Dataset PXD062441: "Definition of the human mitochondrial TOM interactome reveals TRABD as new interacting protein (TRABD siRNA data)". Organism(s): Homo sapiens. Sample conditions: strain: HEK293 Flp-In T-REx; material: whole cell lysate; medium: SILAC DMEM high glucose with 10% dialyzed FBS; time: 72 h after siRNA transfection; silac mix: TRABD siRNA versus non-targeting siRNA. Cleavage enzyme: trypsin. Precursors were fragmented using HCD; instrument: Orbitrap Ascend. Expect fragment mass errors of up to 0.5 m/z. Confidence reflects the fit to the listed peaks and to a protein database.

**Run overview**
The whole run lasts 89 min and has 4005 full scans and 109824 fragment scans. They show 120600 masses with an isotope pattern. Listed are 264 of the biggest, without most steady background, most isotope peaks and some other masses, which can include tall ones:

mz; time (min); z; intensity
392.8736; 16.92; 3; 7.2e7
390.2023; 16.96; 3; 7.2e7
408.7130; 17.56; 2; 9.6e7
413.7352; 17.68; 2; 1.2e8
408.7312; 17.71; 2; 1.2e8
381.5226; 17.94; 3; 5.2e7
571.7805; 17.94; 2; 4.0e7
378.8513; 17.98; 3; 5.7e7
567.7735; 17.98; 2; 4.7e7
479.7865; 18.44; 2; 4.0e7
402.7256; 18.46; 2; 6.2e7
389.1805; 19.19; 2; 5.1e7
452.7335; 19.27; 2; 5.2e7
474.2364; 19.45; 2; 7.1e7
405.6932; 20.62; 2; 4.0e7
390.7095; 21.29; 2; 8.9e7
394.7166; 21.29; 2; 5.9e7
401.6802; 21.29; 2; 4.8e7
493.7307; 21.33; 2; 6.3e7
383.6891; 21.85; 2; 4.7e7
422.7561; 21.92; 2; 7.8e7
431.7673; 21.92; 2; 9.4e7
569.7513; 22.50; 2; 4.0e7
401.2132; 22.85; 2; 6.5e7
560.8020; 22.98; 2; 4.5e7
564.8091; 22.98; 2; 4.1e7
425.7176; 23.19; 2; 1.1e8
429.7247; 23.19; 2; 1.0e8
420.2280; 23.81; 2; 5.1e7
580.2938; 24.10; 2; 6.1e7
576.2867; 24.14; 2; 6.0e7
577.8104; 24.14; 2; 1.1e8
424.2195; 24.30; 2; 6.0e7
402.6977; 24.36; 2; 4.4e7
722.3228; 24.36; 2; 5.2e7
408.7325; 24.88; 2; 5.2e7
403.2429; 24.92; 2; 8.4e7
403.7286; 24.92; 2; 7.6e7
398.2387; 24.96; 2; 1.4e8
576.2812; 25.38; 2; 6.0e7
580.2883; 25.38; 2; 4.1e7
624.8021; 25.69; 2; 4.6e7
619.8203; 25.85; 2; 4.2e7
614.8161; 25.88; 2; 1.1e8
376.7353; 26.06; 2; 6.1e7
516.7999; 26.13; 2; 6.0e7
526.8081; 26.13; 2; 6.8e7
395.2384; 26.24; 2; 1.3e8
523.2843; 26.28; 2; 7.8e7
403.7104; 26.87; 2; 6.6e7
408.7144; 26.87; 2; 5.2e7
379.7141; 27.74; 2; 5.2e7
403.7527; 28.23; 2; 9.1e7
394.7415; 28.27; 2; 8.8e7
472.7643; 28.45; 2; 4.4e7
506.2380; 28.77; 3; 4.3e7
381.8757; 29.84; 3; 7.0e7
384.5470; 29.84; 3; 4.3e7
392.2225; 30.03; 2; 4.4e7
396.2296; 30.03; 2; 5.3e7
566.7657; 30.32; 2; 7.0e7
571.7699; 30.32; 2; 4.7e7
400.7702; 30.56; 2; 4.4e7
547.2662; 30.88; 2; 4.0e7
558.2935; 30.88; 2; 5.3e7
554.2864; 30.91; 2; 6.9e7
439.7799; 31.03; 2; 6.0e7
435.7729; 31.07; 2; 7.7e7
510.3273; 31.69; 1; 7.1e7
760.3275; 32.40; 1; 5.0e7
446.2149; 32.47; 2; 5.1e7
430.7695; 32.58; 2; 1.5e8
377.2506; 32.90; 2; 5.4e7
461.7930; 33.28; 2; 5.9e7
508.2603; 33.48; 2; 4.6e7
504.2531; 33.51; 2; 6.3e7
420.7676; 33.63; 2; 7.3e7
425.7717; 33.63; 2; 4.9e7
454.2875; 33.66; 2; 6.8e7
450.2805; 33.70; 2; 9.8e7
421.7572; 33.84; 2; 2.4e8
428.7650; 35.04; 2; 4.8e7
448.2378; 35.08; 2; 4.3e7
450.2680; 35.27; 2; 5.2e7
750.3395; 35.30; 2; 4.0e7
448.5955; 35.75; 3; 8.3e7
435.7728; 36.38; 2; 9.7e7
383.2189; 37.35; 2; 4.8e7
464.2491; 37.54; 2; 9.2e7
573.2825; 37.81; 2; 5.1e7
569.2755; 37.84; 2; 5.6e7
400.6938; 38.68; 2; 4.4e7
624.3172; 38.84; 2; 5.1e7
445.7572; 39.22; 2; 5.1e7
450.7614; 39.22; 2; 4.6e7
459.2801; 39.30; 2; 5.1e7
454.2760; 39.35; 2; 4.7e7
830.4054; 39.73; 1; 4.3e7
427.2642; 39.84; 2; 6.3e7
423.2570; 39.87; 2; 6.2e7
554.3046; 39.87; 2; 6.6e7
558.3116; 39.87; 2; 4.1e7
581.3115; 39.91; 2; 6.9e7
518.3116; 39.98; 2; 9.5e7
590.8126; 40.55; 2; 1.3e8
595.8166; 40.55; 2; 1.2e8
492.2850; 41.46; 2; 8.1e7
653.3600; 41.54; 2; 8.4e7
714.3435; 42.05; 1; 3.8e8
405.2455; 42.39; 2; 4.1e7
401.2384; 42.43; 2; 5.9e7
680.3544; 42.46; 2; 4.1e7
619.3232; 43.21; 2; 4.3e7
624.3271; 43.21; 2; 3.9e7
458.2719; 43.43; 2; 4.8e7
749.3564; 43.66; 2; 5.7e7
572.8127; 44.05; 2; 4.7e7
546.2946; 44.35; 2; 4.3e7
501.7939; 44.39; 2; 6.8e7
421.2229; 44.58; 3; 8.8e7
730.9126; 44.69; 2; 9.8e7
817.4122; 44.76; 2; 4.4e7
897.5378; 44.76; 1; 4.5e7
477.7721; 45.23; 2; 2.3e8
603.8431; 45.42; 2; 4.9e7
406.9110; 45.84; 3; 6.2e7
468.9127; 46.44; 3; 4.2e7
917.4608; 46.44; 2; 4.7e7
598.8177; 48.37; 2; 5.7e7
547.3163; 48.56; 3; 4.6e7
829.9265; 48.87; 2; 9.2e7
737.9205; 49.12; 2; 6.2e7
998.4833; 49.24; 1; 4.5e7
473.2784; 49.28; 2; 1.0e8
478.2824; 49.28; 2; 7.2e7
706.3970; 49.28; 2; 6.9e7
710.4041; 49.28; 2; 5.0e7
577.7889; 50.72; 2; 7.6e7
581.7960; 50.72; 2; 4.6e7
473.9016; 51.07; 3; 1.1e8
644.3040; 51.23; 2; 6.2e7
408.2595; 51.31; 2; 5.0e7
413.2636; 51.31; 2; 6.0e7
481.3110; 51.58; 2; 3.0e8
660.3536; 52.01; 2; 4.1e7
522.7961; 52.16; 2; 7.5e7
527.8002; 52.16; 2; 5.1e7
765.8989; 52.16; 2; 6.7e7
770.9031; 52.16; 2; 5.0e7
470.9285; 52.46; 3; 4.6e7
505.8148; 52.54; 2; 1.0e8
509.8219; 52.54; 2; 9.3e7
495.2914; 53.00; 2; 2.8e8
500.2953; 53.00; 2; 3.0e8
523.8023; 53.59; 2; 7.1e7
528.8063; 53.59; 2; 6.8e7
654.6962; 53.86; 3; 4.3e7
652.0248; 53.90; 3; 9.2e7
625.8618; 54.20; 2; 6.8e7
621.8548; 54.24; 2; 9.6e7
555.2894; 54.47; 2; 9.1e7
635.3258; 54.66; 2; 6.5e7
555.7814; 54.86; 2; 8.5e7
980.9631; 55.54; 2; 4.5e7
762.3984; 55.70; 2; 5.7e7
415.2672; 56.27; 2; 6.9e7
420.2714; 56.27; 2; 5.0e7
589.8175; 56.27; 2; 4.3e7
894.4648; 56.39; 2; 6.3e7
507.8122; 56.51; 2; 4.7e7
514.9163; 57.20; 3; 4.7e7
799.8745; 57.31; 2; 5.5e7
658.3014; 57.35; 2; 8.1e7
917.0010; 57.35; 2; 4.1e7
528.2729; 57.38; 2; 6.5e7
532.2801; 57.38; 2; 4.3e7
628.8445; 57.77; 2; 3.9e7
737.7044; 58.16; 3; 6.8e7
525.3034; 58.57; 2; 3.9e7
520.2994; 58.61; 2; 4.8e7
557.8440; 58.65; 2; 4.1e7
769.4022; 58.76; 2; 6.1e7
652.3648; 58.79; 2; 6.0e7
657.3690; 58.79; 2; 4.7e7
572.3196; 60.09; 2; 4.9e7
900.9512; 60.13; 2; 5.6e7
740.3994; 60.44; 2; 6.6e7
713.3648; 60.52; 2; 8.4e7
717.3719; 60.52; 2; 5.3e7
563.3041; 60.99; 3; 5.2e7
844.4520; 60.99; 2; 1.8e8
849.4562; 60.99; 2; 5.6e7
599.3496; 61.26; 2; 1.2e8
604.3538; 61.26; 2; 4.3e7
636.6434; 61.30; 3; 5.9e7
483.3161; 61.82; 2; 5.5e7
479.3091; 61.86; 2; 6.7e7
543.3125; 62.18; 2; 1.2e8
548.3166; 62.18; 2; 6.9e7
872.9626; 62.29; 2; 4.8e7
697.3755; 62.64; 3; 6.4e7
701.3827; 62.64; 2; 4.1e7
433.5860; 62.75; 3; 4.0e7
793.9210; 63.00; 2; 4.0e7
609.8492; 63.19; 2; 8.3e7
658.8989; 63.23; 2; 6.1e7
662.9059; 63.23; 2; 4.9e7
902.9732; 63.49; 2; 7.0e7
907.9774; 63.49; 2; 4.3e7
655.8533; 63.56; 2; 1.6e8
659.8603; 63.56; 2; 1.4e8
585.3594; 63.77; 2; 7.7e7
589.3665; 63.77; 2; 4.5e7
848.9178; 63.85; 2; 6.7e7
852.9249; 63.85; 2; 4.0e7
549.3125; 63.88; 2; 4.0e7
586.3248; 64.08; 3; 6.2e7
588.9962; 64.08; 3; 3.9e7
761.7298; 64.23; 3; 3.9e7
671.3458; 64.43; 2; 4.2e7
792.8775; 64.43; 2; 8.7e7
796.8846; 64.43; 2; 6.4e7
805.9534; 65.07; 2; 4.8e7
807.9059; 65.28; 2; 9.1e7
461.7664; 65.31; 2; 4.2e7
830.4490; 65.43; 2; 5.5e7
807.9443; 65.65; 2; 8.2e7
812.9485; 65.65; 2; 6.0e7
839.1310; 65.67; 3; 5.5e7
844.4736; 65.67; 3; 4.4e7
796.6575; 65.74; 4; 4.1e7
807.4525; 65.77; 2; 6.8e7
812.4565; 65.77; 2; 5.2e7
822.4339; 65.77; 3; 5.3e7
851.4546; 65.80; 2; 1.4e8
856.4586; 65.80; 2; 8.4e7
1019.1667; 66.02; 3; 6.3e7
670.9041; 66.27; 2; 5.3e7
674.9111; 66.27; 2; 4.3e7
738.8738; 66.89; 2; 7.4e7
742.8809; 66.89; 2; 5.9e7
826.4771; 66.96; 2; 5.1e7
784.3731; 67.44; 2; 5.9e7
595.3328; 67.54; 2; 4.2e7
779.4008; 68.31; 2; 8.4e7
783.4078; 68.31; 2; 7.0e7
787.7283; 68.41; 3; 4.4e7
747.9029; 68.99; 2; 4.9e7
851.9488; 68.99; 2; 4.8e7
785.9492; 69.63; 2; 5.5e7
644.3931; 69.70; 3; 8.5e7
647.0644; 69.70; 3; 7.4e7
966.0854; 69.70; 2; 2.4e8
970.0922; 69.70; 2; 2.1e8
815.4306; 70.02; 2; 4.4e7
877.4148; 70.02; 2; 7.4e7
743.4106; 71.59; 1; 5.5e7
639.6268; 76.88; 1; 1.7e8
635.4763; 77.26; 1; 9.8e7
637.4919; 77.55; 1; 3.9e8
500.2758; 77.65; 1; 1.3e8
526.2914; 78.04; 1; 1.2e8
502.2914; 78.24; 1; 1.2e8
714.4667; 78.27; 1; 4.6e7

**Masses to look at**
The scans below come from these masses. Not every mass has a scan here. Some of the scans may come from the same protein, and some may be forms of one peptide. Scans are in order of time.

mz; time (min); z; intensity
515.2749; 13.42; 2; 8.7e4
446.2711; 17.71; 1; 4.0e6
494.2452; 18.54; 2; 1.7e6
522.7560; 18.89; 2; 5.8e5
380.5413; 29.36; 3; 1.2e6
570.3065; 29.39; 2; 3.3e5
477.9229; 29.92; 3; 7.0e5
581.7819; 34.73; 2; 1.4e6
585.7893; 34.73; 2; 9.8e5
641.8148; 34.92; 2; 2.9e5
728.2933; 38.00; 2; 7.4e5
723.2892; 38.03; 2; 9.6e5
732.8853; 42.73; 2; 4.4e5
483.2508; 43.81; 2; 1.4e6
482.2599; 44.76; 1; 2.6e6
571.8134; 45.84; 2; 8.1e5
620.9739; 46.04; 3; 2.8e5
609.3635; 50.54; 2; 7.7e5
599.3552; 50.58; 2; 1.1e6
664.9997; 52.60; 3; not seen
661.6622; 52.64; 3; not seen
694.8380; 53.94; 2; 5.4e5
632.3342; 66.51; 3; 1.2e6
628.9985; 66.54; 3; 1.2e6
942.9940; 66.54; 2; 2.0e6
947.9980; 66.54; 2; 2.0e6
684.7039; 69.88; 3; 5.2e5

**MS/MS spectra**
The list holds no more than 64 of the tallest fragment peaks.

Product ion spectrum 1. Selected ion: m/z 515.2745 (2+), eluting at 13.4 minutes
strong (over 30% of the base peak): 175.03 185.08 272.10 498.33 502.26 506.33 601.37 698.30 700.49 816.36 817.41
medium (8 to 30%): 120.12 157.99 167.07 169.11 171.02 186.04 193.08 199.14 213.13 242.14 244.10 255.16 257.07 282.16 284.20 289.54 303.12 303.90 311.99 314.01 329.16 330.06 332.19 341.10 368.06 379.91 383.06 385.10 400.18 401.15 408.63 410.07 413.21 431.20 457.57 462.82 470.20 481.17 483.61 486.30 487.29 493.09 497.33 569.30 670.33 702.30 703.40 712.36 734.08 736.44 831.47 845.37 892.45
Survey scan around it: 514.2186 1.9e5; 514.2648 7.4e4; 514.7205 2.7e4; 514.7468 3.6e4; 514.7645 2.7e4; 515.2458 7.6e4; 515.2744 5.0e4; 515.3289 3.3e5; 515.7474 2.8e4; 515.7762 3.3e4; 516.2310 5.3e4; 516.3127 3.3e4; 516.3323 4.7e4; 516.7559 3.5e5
Assignment: DPVADPNK[+8.0142]R[+10.0083] 95%
Protein: Nicotinamide phosphoribosyltransferase (NAMPT, P43490)
What each peak is: b5+ (498.33); y1+ or a2+ (185.08); precursor-H2O++ (506.33); y7+ (817.41); b8+ (845.37); b3+ (311.99); y1-H2O+ (167.07); y2-H2O+ (303.12); b4+ (383.06); b2+ (213.13); a3+ (284.20)

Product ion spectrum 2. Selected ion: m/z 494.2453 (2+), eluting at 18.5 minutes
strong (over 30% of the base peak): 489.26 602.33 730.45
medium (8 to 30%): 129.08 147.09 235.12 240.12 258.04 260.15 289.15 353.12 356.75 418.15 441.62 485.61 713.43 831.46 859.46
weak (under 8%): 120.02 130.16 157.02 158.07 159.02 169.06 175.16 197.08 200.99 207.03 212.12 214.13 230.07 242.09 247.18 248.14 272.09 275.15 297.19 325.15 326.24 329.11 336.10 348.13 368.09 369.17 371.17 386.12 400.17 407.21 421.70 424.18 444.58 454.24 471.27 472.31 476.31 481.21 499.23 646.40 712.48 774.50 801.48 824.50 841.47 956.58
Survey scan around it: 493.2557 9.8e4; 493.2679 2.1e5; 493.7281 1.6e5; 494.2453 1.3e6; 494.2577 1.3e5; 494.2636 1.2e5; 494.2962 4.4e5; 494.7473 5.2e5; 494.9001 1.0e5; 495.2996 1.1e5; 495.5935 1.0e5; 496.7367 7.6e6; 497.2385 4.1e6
Assignment: GAEQLAEGGR 99%
Protein: RNA cytosine C(5)-methyltransferase NSUN2 (NSUN2, Q08J23)
What each peak is: y5+ (489.26); y6+ (602.33); y7+ (730.45); b2+ (129.08); y4+ (418.15); y3+ (289.15); b3+ (258.04); y7-NH3+ (713.43); b3-H2O+ (240.12); y8+ (859.46); y7-H2O++ (356.75); y8-H2O+ (841.47); y1+ (175.16); y2-H2O+ (214.13); b4+ (386.12); y1-NH3+ (158.07); b4-H2O+ (368.09); y7-H2O+ (712.48); y4-H2O+ (400.17); b5-H2O+ (481.21); b5+ (499.23); a3+ (230.07)

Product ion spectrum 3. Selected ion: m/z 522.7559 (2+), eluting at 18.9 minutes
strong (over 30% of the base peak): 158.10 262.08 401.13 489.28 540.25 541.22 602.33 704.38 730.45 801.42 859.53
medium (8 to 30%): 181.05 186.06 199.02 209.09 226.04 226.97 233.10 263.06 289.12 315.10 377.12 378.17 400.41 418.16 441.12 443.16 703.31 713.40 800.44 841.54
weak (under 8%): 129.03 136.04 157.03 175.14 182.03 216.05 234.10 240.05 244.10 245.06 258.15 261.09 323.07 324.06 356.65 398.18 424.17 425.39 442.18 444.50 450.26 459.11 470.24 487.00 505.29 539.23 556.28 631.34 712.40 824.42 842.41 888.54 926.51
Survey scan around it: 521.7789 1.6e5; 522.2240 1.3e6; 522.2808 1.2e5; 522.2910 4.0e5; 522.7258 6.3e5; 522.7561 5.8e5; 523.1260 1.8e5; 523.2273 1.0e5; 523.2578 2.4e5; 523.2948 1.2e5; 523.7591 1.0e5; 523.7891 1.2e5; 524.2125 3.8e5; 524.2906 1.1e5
Against scan 2, the neutral mass is about 57.02 Da heavier. The peaks in common include that scan's y1+, y3+, y4+, y5+, y6+, y7+ and y8+. Shifted by that mass: scan 2's b2+ to 186.06, b3+ to 315.10, b4+ to 443.16, b5+ to 556.28.
Assignment: [+57.0215]-GAEQLAEGGR 60%; another sequence or form 40%
Protein: RNA cytosine C(5)-methyltransferase NSUN2 (NSUN2, Q08J23), if the peptide is right
What each peak is: y8+ (859.53); y5+ (489.28); a2+ (158.10); y4-NH3+ (401.13); y6+ (602.33); y7+ (730.45); b2+ (186.06); y4+ (418.16); y3+ (289.12); b4+ (443.16); y7-NH3+ (713.40); b3+ (315.10); b5-NH3+ (539.23); y1+ (175.14); y7-H2O+ (712.40); b5+ (556.28); y1-H2O+ (157.03)

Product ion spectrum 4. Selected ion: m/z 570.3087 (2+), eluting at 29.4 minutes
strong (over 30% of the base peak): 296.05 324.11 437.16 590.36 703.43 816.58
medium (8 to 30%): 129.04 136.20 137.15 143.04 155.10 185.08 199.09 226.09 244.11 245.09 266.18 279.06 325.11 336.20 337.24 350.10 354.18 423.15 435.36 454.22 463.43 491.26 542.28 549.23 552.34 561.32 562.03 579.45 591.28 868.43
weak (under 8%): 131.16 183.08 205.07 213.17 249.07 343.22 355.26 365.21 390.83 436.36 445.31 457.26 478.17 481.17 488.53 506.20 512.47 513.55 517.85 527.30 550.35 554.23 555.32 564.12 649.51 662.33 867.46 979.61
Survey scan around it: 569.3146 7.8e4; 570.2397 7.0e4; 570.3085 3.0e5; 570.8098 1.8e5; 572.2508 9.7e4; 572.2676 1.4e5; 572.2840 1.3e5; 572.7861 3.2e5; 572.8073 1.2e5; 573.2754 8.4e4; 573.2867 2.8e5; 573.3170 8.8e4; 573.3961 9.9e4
Assignment: C[+57.0215]YLLVHQAK[+8.0142] 99%
Protein: RNA cytosine C(5)-methyltransferase NSUN2 (NSUN2, Q08J23)
What each peak is: a2+ (296.05); y7+ (816.58); y6+ (703.43); y5+ (590.36); b2+ (324.11); b3+ (437.16); y4+ (491.26); y1-H2O+ (137.15); y3-NH3+ (337.24); y3+ (354.18); precursor-H2O++ (561.32); imm Y (136.20); y2+ (226.09); y5+ 13C (591.28); y1+ (155.10); y3-H2O+ (336.20); y8+ (979.61)

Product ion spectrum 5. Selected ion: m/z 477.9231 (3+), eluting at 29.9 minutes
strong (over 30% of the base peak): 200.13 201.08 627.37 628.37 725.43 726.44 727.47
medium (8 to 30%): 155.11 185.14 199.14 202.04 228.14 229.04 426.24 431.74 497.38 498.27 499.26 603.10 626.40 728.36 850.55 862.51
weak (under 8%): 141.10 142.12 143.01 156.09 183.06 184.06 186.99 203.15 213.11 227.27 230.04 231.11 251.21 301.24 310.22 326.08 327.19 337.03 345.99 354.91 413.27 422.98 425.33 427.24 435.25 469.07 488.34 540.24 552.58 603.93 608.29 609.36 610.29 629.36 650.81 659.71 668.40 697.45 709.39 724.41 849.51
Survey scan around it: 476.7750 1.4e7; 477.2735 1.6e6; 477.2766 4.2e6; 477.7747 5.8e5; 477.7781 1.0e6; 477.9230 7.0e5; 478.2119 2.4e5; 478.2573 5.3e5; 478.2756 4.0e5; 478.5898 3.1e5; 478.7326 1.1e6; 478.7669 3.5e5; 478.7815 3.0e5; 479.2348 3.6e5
Assignment: LLTEIHGGAGGPSGR[+10.0083] 99%
Protein: Ubiquitin-conjugating enzyme E2 S (UBE2S, Q16763)
What each peak is: y9+ (725.43); y10++ (431.74); y10+ (862.51); a2+ (199.14); y13++ (603.10); y1+ (185.14); y4+ (426.24); y11++ (488.34); y8+ (668.40); y6+ (540.24); b2+ (227.27); b3-H2O+ (310.22)

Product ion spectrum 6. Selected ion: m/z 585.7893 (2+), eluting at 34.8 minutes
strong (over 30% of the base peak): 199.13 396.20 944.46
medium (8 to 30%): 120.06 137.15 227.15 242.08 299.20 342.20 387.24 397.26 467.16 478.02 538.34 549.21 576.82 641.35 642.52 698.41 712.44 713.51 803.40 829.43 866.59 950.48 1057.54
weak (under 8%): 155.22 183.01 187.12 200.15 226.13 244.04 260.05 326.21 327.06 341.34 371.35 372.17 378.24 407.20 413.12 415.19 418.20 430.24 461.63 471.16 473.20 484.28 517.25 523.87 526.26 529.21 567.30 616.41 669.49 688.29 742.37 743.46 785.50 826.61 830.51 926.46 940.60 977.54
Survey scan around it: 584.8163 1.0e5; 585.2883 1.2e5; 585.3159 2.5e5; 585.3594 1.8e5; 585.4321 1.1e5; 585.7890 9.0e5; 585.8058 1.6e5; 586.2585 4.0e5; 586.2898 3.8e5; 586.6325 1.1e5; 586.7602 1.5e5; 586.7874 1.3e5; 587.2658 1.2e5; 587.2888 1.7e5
Assignment: ILDMC[+57.0215]AAPGSK[+8.0142] 99%
Protein: RNA cytosine C(5)-methyltransferase NSUN2 (NSUN2, Q08J23)
What each peak is: y4+ (396.20); y9+ (944.46); a2+ (199.13); y10+ (1057.54); y8+ (829.43); y7+ (698.41); b3+ (342.20); y6+ (538.34); y5+ (467.16); b2+ (227.15); y1-H2O+ (137.15); precursor-H2O++ (576.82); y2+ (242.08); y3+ (299.20); y4+ 13C (397.26); y8++ (415.19); y1+ (155.22); y8+ 13C (830.51); y4-H2O+ (378.24); b4+ (473.20); y9-H2O+ (926.46)

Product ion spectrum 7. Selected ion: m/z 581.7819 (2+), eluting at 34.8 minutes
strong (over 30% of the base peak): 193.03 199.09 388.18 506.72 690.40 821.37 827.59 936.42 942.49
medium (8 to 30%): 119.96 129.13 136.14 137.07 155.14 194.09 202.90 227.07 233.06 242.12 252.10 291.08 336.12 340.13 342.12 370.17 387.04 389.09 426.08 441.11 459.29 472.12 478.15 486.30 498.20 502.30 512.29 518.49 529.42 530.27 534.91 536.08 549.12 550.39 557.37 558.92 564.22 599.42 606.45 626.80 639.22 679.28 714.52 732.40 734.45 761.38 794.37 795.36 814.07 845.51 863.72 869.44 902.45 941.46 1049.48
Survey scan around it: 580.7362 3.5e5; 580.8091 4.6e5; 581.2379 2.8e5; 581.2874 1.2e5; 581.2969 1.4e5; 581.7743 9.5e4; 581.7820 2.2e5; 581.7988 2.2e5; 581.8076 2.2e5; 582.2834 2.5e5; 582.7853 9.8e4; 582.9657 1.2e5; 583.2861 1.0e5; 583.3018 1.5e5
Against scan 6, this peptide measures about 8.01 Da lighter. The peaks in common include scan 6's b2+ and b3+. Moved by the same mass: scan 6's y3+ to 291.08, y4+ to 388.18, y5+ to 459.29, y6+ to 530.27, y7+ to 690.40.
Assignment: ILDMC[+57.0215]AAPGSK 99%
Protein: RNA cytosine C(5)-methyltransferase NSUN2 (NSUN2, Q08J23)
What each peak is: y4+ (388.18); y9+ (936.42); a2+ (199.09); y7+ (690.40); y8+ (821.37); y10+ (1049.48); y6+ (530.27); y5+ (459.29); b3+ (342.12); b2+ (227.07); y4-H2O+ (370.17); y1-H2O+ (129.13); y3+ (291.08); y6-H2O+ (512.29); y4+ 13C (389.09)

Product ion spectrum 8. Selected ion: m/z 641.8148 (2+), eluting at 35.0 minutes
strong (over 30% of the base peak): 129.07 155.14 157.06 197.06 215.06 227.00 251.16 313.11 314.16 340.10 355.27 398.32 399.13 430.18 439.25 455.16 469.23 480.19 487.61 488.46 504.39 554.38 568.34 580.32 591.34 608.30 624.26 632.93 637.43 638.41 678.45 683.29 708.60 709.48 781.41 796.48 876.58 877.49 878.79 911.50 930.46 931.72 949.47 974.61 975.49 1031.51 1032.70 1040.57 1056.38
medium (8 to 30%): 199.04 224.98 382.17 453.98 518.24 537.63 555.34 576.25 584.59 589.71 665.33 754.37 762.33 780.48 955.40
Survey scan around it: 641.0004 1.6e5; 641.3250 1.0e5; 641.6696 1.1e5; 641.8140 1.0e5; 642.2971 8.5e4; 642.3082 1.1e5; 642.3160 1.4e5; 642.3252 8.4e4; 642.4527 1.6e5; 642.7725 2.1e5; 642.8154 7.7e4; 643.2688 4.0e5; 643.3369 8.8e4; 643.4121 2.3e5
Assignment: ELEDLEVDGQK[+8.0142] 99%
Protein: RNA cytosine C(5)-methyltransferase NSUN2 (NSUN2, Q08J23)
What each peak is: y6+ (683.29); b4-H2O+ (469.23); a2+ (215.06); y3+ (340.10); y7+ (796.48); y9+ (1040.57); y8+ (911.50); y4+ (455.16); precursor-H2O++ (632.93); y1+ (155.14); y5+ (554.38); y6-H2O+ (665.33); b2-H2O+ (224.98)

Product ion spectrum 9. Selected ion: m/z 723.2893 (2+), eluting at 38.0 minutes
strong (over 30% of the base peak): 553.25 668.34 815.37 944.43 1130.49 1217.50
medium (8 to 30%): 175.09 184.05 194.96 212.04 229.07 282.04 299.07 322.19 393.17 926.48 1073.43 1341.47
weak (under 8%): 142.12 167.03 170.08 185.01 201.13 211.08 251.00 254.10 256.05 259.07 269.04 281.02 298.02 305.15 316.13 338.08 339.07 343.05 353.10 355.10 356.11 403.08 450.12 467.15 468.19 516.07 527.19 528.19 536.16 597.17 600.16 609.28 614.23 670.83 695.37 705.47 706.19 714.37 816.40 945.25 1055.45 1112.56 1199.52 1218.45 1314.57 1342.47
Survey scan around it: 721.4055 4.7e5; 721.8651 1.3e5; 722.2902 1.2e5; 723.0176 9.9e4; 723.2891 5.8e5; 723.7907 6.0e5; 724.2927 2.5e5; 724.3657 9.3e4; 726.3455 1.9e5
Assignment: NNSGEEFDC[+57.0215]AFR 99%
Protein: RNA cytosine C(5)-methyltransferase NSUN2 (NSUN2, Q08J23)
What each peak is: y9+ (1130.49); y10+ (1217.50); y7+ (944.43); y6+ (815.37); y4+ (553.25); y5+ (668.34); b2+ (229.07); b2-NH3+ (212.04); y8+ (1073.43); y7-H2O+ (926.48); y3+ (393.17); y1+ (175.09); y2+ (322.19); b3-NH3+ (299.07); y10-H2O+ (1199.52); b3+ (316.13); y10++ (609.28); y7+ 13C (945.25); y10+ 13C (1218.45); y8-H2O+ (1055.45); precursor-H2O++ (714.37); a2+ (201.13); b3-H2O+ (298.02); y4-NH3+ (536.16); y6+ 13C (816.40); b4-NH3+ (356.11); b4-H2O+ (355.10); y2-NH3+ (305.15); y11-NH3+ (1314.57); b6-NH3+ (614.23); b2-H2O+ (211.08)

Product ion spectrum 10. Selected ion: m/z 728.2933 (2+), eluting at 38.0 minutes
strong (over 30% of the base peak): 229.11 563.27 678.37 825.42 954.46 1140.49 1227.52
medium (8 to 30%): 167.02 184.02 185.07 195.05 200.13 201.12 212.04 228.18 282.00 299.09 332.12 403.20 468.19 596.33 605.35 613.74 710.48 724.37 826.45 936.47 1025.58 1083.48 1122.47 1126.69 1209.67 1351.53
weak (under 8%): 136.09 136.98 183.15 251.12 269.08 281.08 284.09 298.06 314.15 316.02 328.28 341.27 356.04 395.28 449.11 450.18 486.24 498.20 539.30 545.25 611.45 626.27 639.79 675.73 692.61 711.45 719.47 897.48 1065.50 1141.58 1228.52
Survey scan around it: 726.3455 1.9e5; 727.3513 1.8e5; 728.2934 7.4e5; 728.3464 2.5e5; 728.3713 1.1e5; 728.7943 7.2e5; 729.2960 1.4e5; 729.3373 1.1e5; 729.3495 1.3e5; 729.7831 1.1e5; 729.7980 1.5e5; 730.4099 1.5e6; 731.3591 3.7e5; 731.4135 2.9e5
Relative to scan 9, the neutral mass is about 10.01 Da heavier. Shared peaks include that scan's b2+ and b3+. Shifted by that mass: scan 9's y1+ to 185.07, y2+ to 332.12, y3+ to 403.20, y4+ to 563.27, y5+ to 678.37.
Assignment: NNSGEEFDC[+57.0215]AFR[+10.0083] 99%
Protein: RNA cytosine C(5)-methyltransferase NSUN2 (NSUN2, Q08J23)
What each peak is: y7+ (954.46); y10+ (1227.52); y9+ (1140.49); y6+ (825.42); y4+ (563.27); y5+ (678.37); b2+ (229.11); y1+ (185.07); y8+ (1083.48); b2-NH3+ (212.04); a2+ (201.12); y6+ 13C (826.45); y7-H2O+ (936.47); y2+ (332.12); b3-NH3+ (299.09); y3+ (403.20); y10-H2O++ (605.35); y9-H2O+ (1122.47); y4-H2O+ (545.25); b3+ (316.02); b3-H2O+ (298.06); b4-NH3+ (356.04); precursor-H2O++ (719.47); y2-H2O+ (314.15); y10+ 13C (1228.52); y9+ 13C (1141.58); y8-H2O+ (1065.50)

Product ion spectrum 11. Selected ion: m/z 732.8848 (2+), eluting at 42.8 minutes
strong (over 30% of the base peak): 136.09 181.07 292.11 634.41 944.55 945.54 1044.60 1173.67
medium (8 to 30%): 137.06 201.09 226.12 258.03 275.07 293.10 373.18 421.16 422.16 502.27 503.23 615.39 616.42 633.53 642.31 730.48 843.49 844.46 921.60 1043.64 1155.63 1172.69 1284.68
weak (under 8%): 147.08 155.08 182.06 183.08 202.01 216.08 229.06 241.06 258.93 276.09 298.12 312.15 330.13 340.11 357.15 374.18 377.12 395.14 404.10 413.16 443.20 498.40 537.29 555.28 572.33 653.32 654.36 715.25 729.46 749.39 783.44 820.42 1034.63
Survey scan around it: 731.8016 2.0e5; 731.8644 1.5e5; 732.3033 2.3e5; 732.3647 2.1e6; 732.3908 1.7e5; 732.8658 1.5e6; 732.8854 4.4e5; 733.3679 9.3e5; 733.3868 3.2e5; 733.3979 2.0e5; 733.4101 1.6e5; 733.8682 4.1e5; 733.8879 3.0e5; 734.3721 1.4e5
Assignment: EVTTLTADPPDGIK[+8.0142] 90%
Protein: Ubiquitin-conjugating enzyme E2 S (UBE2S, Q16763)
What each peak is: y6+ (634.41); y9+ (921.60); y6-H2O+ (616.42); a2+ (201.09); b2+ (229.06); y1+ (155.08); y8+ (820.42); b4-H2O+ (413.16); b3+ (330.13); y5+ (537.29); b3-H2O+ (312.15); y7+ (749.39); y10+ (1034.63)

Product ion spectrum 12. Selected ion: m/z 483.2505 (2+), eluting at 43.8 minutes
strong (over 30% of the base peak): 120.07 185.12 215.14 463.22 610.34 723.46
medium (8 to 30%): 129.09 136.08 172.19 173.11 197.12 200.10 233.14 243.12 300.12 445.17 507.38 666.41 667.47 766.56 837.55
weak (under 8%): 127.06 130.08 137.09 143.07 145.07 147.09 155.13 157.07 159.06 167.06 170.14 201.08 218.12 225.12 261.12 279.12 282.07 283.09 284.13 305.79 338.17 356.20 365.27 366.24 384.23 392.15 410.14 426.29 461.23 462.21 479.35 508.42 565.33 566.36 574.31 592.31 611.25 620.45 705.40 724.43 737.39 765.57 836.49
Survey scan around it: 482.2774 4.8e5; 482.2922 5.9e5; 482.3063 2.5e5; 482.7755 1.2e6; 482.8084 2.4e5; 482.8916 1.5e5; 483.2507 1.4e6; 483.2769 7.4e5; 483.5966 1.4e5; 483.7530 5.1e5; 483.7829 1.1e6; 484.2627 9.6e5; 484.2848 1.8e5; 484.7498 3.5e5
Assignment: EILFYDR[+10.0083] 99%
Protein: RNA cytosine C(5)-methyltransferase NSUN2 (NSUN2, Q08J23)
What each peak is: y4+ (610.34); y5+ (723.46); y3+ (463.22); a2+ (215.14); y1+ (185.12); imm F (120.07); y3-H2O+ (445.17); b2+ (243.12); y2+ (300.12); imm Y (136.08); b5+ (666.41); y2-NH3+ (283.09); y4-H2O+ (592.31); b3-H2O+ (338.17); y4+ 13C (611.25); y6+ (836.49); y5+ 13C (724.43); b2-H2O+ (225.12); y5-H2O+ (705.40); b3+ (356.20)

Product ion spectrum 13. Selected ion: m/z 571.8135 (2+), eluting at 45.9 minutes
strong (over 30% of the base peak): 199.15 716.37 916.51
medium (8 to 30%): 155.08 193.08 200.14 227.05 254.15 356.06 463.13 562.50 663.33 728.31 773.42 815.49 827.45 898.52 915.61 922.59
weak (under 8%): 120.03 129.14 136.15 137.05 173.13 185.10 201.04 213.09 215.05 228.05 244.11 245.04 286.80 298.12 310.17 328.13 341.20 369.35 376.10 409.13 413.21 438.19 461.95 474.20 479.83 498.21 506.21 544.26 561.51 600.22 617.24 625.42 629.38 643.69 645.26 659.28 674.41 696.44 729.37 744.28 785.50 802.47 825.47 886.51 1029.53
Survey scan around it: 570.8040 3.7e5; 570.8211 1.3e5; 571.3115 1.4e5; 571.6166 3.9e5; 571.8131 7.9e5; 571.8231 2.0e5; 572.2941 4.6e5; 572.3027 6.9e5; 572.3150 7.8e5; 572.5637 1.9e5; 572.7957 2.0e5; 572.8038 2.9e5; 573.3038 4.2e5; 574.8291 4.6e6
Assignment: IITVSMEDVK[+8.0142] 99%
Protein: RNA cytosine C(5)-methyltransferase NSUN2 (NSUN2, Q08J23)
What each peak is: y8+ (916.51); a2+ (199.15); y6+ (716.37); b2+ (227.05); y2+ (254.15); y7+ (815.49); y1+ (155.08); y8-H2O+ (898.52); b3-H2O+ (310.17); b3+ (328.13); y9+ (1029.53); y3+ (369.35); y5+ (629.38); y4+ (498.21); b6+ (645.26); b4-H2O+ (409.13)

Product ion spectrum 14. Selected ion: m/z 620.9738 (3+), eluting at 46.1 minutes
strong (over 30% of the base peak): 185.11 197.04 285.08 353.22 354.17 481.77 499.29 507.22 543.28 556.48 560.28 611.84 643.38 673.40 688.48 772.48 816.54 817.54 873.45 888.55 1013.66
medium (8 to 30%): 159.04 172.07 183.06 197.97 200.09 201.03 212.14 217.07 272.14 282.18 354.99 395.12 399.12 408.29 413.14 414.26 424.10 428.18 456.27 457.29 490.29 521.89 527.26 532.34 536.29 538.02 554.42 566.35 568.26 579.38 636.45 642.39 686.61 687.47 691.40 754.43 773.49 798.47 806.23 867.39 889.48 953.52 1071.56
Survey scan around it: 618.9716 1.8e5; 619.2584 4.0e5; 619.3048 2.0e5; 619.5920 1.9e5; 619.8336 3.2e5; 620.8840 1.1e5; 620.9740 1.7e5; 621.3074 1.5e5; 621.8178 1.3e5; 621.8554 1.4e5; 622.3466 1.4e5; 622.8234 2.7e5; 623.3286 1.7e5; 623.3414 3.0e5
Assignment: FHQFLVSETESGNISR[+10.0083] 99%
Protein: RNA cytosine C(5)-methyltransferase NSUN2 (NSUN2, Q08J23)
What each peak is: y6+ (643.38); b6+ or y7+ (772.48); b5+ (673.40); y8+ (873.45); b4+ (560.28); y5+ (556.48); y1+ (185.11); b4-NH3+ (543.28); y4+ (499.29); b2+ (285.08); b3+ (413.14); y2+ (272.14); b9-H2O++ or y10-H2O++ (536.29); b3-H2O+ (395.12); y12-H2O++ (642.39); b6-H2O+ or y7-H2O+ (754.43)

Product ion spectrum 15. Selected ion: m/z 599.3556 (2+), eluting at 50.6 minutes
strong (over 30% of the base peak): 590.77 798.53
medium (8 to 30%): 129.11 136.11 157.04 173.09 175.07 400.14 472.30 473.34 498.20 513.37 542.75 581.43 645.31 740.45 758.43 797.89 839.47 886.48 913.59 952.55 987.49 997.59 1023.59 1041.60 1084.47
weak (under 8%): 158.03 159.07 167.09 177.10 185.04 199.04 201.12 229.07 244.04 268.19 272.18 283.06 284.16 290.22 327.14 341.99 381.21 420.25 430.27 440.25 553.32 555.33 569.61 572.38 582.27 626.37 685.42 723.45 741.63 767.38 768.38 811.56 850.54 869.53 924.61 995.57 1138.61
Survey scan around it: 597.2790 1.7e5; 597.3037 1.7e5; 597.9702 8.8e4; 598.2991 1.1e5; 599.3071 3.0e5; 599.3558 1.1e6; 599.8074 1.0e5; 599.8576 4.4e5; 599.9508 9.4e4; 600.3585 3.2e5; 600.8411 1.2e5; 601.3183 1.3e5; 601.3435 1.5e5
Assignment: RQDLLNVLAR 99%
Protein: PAT complex subunit CCDC47 (CCDC47, Q96A33)
What each peak is: precursor-H2O++ (590.77); y7+ (798.53); b6+ (740.45); y1+ (175.07); b3+ (400.14); y9+ (1041.60); b7+ (839.47); y8+ (913.59); b9+ (1023.59); b8+ (952.55); a1+ (129.11); y1-H2O+ (157.04); b4+ (513.37); a8+ (924.61); a9+ (995.57); b5+ (626.37); b6-NH3+ (723.45); b6+ 13C (741.63); a7+ (811.56); y2-NH3+ (229.07); y4-H2O+ (440.25); y6+ (685.42); y5+ (572.38); y5-NH3+ (555.33); b2-NH3+ (268.19)

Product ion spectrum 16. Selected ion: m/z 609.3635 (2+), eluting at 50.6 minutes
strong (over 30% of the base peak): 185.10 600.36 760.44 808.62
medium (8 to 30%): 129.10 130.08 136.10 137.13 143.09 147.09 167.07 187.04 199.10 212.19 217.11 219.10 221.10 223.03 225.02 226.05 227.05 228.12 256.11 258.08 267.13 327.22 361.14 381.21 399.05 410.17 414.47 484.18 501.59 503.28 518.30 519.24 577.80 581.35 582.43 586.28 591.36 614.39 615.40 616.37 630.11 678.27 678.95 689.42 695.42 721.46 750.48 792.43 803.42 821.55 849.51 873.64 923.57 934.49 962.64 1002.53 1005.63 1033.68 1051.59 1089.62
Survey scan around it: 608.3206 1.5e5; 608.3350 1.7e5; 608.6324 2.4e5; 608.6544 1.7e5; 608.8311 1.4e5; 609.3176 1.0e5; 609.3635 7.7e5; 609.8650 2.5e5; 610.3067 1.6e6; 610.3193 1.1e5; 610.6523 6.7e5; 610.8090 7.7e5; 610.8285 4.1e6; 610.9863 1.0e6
Assignment: R[+10.0083]QDLLNVLAR[+10.0083] 99%
Protein: PAT complex subunit CCDC47 (CCDC47, Q96A33)
What each peak is: precursor-H2O++ (600.36); y1+ (185.10); y7+ (808.62); b3+ (410.17); a9+ (1005.63); b7+ (849.51); b6+ (750.48); y1-H2O+ (167.07); b9+ (1033.68); y6+ (695.42); y9+ (1051.59); y2+ (256.11); b8+ (962.64); a2+ (267.13); y8+ (923.57)

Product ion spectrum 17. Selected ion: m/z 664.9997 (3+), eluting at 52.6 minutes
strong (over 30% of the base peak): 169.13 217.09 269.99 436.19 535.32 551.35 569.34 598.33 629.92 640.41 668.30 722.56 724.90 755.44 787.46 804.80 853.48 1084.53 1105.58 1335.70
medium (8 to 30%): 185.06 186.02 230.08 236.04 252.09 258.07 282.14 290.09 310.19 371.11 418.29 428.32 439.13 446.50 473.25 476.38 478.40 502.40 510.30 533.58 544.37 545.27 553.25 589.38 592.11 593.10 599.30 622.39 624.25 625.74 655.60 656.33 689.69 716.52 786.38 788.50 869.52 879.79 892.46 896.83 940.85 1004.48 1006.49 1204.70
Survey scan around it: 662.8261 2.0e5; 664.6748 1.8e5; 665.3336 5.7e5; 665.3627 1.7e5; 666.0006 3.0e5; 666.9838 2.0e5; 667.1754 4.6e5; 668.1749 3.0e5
Assignment: LSSPC[+57.0215]IMVVNHDASSIPR[+10.0083] 99%
Protein: RNA cytosine C(5)-methyltransferase NSUN2 (NSUN2, Q08J23)
What each peak is: b10++ (551.35); y5+ (569.34); y12++ or b12-H2O++ (668.30); y14++ (804.80); y16+++ (598.33); y7+ (755.44); y13++ (724.90); y6+ (640.41); y15++ (853.48); y10+ (1105.58); y12+ (1335.70); y11+ (1204.70); y9+ (1006.49); y6-H2O+ (622.39); y8+ (892.46); y1+ (185.06); y10++ (553.25); y10-H2O++ (544.37); y17++ (940.85); y2+ (282.14)

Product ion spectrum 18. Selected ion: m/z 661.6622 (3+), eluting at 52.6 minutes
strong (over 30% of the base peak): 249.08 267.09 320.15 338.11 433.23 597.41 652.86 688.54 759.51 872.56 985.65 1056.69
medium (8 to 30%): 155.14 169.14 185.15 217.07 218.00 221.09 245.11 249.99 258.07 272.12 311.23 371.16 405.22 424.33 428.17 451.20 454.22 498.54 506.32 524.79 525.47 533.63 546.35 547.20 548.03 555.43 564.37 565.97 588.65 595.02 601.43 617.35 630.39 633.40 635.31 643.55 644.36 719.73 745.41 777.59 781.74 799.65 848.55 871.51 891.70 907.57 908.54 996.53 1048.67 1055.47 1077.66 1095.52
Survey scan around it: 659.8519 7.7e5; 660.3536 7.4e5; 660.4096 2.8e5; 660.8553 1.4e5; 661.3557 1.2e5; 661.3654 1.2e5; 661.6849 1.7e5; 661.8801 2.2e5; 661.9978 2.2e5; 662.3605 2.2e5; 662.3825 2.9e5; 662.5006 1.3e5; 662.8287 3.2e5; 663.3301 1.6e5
Compared with scan 17, the neutral mass is about 10.01 Da lighter. Shifted by that mass: scan 17's y2+ to 272.12, y6+ to 630.39, y7+ to 745.41, y9+ to 996.53, y10+ to 1095.52.
Assignment: LSSPC[+57.0215]IMVVNHDASSIPR 90%
Protein: RNA cytosine C(5)-methyltransferase NSUN2 (NSUN2, Q08J23)
What each peak is: y15++ (848.55); y13++ (719.73); y6+ (630.39); y9+ (996.53); y7+ (745.41); y10+ (1095.52); y4-H2O+ (454.22); y2+ (272.12)

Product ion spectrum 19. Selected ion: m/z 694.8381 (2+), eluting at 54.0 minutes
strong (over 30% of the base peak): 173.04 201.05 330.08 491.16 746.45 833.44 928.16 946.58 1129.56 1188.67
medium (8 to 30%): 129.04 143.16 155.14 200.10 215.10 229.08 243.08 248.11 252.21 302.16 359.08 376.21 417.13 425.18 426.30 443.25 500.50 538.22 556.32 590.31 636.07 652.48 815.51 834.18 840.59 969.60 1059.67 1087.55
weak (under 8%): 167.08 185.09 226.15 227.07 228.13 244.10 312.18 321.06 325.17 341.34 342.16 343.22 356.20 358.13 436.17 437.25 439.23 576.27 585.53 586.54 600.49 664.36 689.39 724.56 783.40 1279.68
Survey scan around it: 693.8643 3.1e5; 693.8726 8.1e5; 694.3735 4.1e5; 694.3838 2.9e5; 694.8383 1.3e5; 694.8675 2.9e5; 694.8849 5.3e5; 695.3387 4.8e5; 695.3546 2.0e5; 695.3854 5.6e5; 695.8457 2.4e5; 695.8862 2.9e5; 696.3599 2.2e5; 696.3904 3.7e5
Assignment: VC[+57.0215]C[+57.0215]EGMLIQLR[+10.0083] 90%
Protein: PAT complex subunit CCDC47 (CCDC47, Q96A33)
What each peak is: y9+ (1129.56); y7+ (840.59); y8+ (969.60); y5+ (652.48); y9-H2O++ (556.32); y1+ (185.09); y1-H2O+ (167.08); y6+ (783.40)

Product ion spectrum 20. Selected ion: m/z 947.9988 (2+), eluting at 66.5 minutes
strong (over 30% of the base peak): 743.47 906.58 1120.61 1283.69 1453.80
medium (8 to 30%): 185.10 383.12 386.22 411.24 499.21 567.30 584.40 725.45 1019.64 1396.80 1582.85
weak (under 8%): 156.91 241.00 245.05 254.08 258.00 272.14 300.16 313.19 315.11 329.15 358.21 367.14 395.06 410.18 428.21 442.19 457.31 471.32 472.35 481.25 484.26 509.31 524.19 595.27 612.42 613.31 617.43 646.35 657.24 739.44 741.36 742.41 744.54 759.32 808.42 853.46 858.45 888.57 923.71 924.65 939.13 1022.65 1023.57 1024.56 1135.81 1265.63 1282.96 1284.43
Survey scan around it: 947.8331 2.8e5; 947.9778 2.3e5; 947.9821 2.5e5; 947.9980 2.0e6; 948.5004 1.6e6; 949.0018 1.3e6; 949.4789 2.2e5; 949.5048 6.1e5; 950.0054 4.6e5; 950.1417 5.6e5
Assignment: LAQEGIYTLYPFINSR[+10.0083] 99%
Protein: RNA cytosine C(5)-methyltransferase NSUN2 (NSUN2, Q08J23)
What each peak is: y10+ (1283.69); y6+ (743.47); y9+ (1120.61); y7+ (906.58); y12+ (1453.80); y8+ (1019.64); y13+ (1582.85); y4+ or b5+ (499.21); y6-H2O+ (725.45); y11+ (1396.80); y3+ (386.22); y1+ or b2+ (185.10); a6+ (584.40); b6+ (612.42); b3+ (313.19); a5+ (471.32); y10-H2O+ (1265.63); y2-H2O+ (254.08); y7-H2O+ (888.57); y5+ (646.35); b8-H2O+ (858.45); y2+ (272.14); y6+ 13C (744.54); b6-NH3+ (595.27); b4+ (442.19); precursor-H2O++ (939.13)

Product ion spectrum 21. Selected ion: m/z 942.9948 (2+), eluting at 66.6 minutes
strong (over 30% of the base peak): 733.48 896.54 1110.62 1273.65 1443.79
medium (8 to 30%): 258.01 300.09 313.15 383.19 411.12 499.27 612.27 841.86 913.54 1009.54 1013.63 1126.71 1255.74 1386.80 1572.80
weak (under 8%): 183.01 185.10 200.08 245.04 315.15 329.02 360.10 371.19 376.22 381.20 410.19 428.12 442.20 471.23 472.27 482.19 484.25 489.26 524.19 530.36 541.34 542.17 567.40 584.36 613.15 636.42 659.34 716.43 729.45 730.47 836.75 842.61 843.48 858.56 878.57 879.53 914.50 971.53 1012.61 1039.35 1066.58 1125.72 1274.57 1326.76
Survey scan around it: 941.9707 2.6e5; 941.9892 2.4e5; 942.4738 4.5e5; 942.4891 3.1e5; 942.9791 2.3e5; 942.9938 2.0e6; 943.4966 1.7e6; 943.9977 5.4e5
Relative to scan 20, the neutral mass is about 10.01 Da lighter. Recurring here: scan 20's b3+, b4+ and b6+. Moved by the same mass: scan 20's y3+ to 376.22, y5+ to 636.42, y6+ to 733.48, y7+ to 896.54, y8+ to 1009.54.
Assignment: LAQEGIYTLYPFINSR 99%
Protein: RNA cytosine C(5)-methyltransferase NSUN2 (NSUN2, Q08J23)
What each peak is: y10+ (1273.65); y6+ (733.48); y7+ (896.54); y9+ (1110.62); y12+ (1443.79); y8+ (1009.54); y13+ (1572.80); y11+ (1386.80); b5+ (499.27); y10-H2O+ (1255.74); b6+ (612.27); b3+ (313.15); y14-H2O++ (841.86); y3+ (376.22); y10+ 13C (1274.57); y4+ (489.26); y6-NH3+ (716.43); y5+ (636.42); b8-H2O+ (858.56); b2+ (185.10); b5-NH3+ (482.19); a6+ (584.36); y7-NH3+ (879.53); b4+ (442.20); b6+ 13C (613.15); y7-H2O+ (878.57); b9-H2O+ (971.53)

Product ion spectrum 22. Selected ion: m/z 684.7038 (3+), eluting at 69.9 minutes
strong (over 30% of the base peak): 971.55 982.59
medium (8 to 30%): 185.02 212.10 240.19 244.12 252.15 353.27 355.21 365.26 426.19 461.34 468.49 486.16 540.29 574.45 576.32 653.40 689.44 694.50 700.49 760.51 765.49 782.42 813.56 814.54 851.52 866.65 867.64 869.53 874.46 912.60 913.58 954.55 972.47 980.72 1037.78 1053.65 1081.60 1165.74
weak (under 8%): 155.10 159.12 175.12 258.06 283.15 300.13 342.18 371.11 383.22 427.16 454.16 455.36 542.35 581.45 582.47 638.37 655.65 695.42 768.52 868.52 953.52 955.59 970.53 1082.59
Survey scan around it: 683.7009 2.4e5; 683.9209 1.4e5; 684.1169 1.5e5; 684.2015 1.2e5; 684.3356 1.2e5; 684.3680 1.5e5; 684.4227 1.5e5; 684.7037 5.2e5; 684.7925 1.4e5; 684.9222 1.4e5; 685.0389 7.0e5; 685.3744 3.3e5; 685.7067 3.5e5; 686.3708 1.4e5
Assignment: R[+10.0083]FPELESLVPNALDYIR[+10.0083] 99%
Protein: U4/U6 small nuclear ribonucleoprotein Prp31 (PRPF31, Q8WWY3)
What each peak is: y8+ (971.55); b8+ (982.59); b9+ (1081.60); b7-H2O+ (851.52); y8-NH3+ or a8+ (954.55); y8++ (486.16); b5+ (653.40); y1+ (185.02); y7+ (874.46); y3+ (461.34); y8+ 13C (972.47); y6+ (760.51); b6-NH3+ (765.49); y5+ (689.44); b6+ (782.42); y4+ (576.32); y12++ (700.49); b4+ (540.29); a3+ (383.22); y8-H2O+ (953.52); b9+ 13C (1082.59)

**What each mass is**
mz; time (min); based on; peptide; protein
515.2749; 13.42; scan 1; DPVADPNK[+8.0142]R[+10.0083]; NAMPT
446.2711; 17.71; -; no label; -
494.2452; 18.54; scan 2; GAEQLAEGGR; NSUN2
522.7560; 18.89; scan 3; [+57.0215]-GAEQLAEGGR (uncertain); NSUN2, if the peptide is right
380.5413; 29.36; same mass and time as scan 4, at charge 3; C[+57.0215]YLLVHQAK[+8.0142]; NSUN2
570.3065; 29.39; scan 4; C[+57.0215]YLLVHQAK[+8.0142]; NSUN2
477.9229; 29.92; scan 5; LLTEIHGGAGGPSGR[+10.0083]; UBE2S
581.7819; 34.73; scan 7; ILDMC[+57.0215]AAPGSK; NSUN2
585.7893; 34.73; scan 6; ILDMC[+57.0215]AAPGSK[+8.0142]; NSUN2
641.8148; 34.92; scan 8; ELEDLEVDGQK[+8.0142]; NSUN2
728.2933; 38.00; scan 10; NNSGEEFDC[+57.0215]AFR[+10.0083]; NSUN2
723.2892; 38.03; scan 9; NNSGEEFDC[+57.0215]AFR; NSUN2
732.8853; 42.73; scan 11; EVTTLTADPPDGIK[+8.0142]; UBE2S
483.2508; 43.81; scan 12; EILFYDR[+10.0083]; NSUN2
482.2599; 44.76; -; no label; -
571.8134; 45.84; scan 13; IITVSMEDVK[+8.0142]; NSUN2
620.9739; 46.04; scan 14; FHQFLVSETESGNISR[+10.0083]; NSUN2
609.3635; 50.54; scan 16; R[+10.0083]QDLLNVLAR[+10.0083]; CCDC47
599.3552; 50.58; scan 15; RQDLLNVLAR; CCDC47
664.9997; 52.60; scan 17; LSSPC[+57.0215]IMVVNHDASSIPR[+10.0083]; NSUN2
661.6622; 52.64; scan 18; LSSPC[+57.0215]IMVVNHDASSIPR; NSUN2
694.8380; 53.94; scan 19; VC[+57.0215]C[+57.0215]EGMLIQLR[+10.0083]; CCDC47
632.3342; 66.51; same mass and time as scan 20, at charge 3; LAQEGIYTLYPFINSR[+10.0083]; NSUN2
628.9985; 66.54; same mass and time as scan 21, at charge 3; LAQEGIYTLYPFINSR; NSUN2
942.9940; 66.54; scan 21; LAQEGIYTLYPFINSR; NSUN2
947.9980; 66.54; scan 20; LAQEGIYTLYPFINSR[+10.0083]; NSUN2
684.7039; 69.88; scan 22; R[+10.0083]FPELESLVPNALDYIR[+10.0083]; PRPF31

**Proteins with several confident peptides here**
- Scans 2, 4, 6, 7, 8, 9, 10, 12, 13, 14, 17, 18, 20 and 21: 10 peptides of RNA cytosine C(5)-methyltransferase NSUN2 (NSUN2, Q08J23). These scans cover residues 101-111, 145-160, 180-190, 221-229, 231-248, 258-264, 306-315 and 591-628 of its 767 residues. Scan 3 may belong here too.
- Scans 5 and 11: 2 peptides of Ubiquitin-conjugating enzyme E2 S (UBE2S, Q16763). These scans cover residues 19-32 and 150-164 of its 222 residues.
- Scans 15, 16 and 19: 2 peptides of PAT complex subunit CCDC47 (CCDC47, Q96A33). These scans cover residues 213-223 and 227-236 of its 483 residues.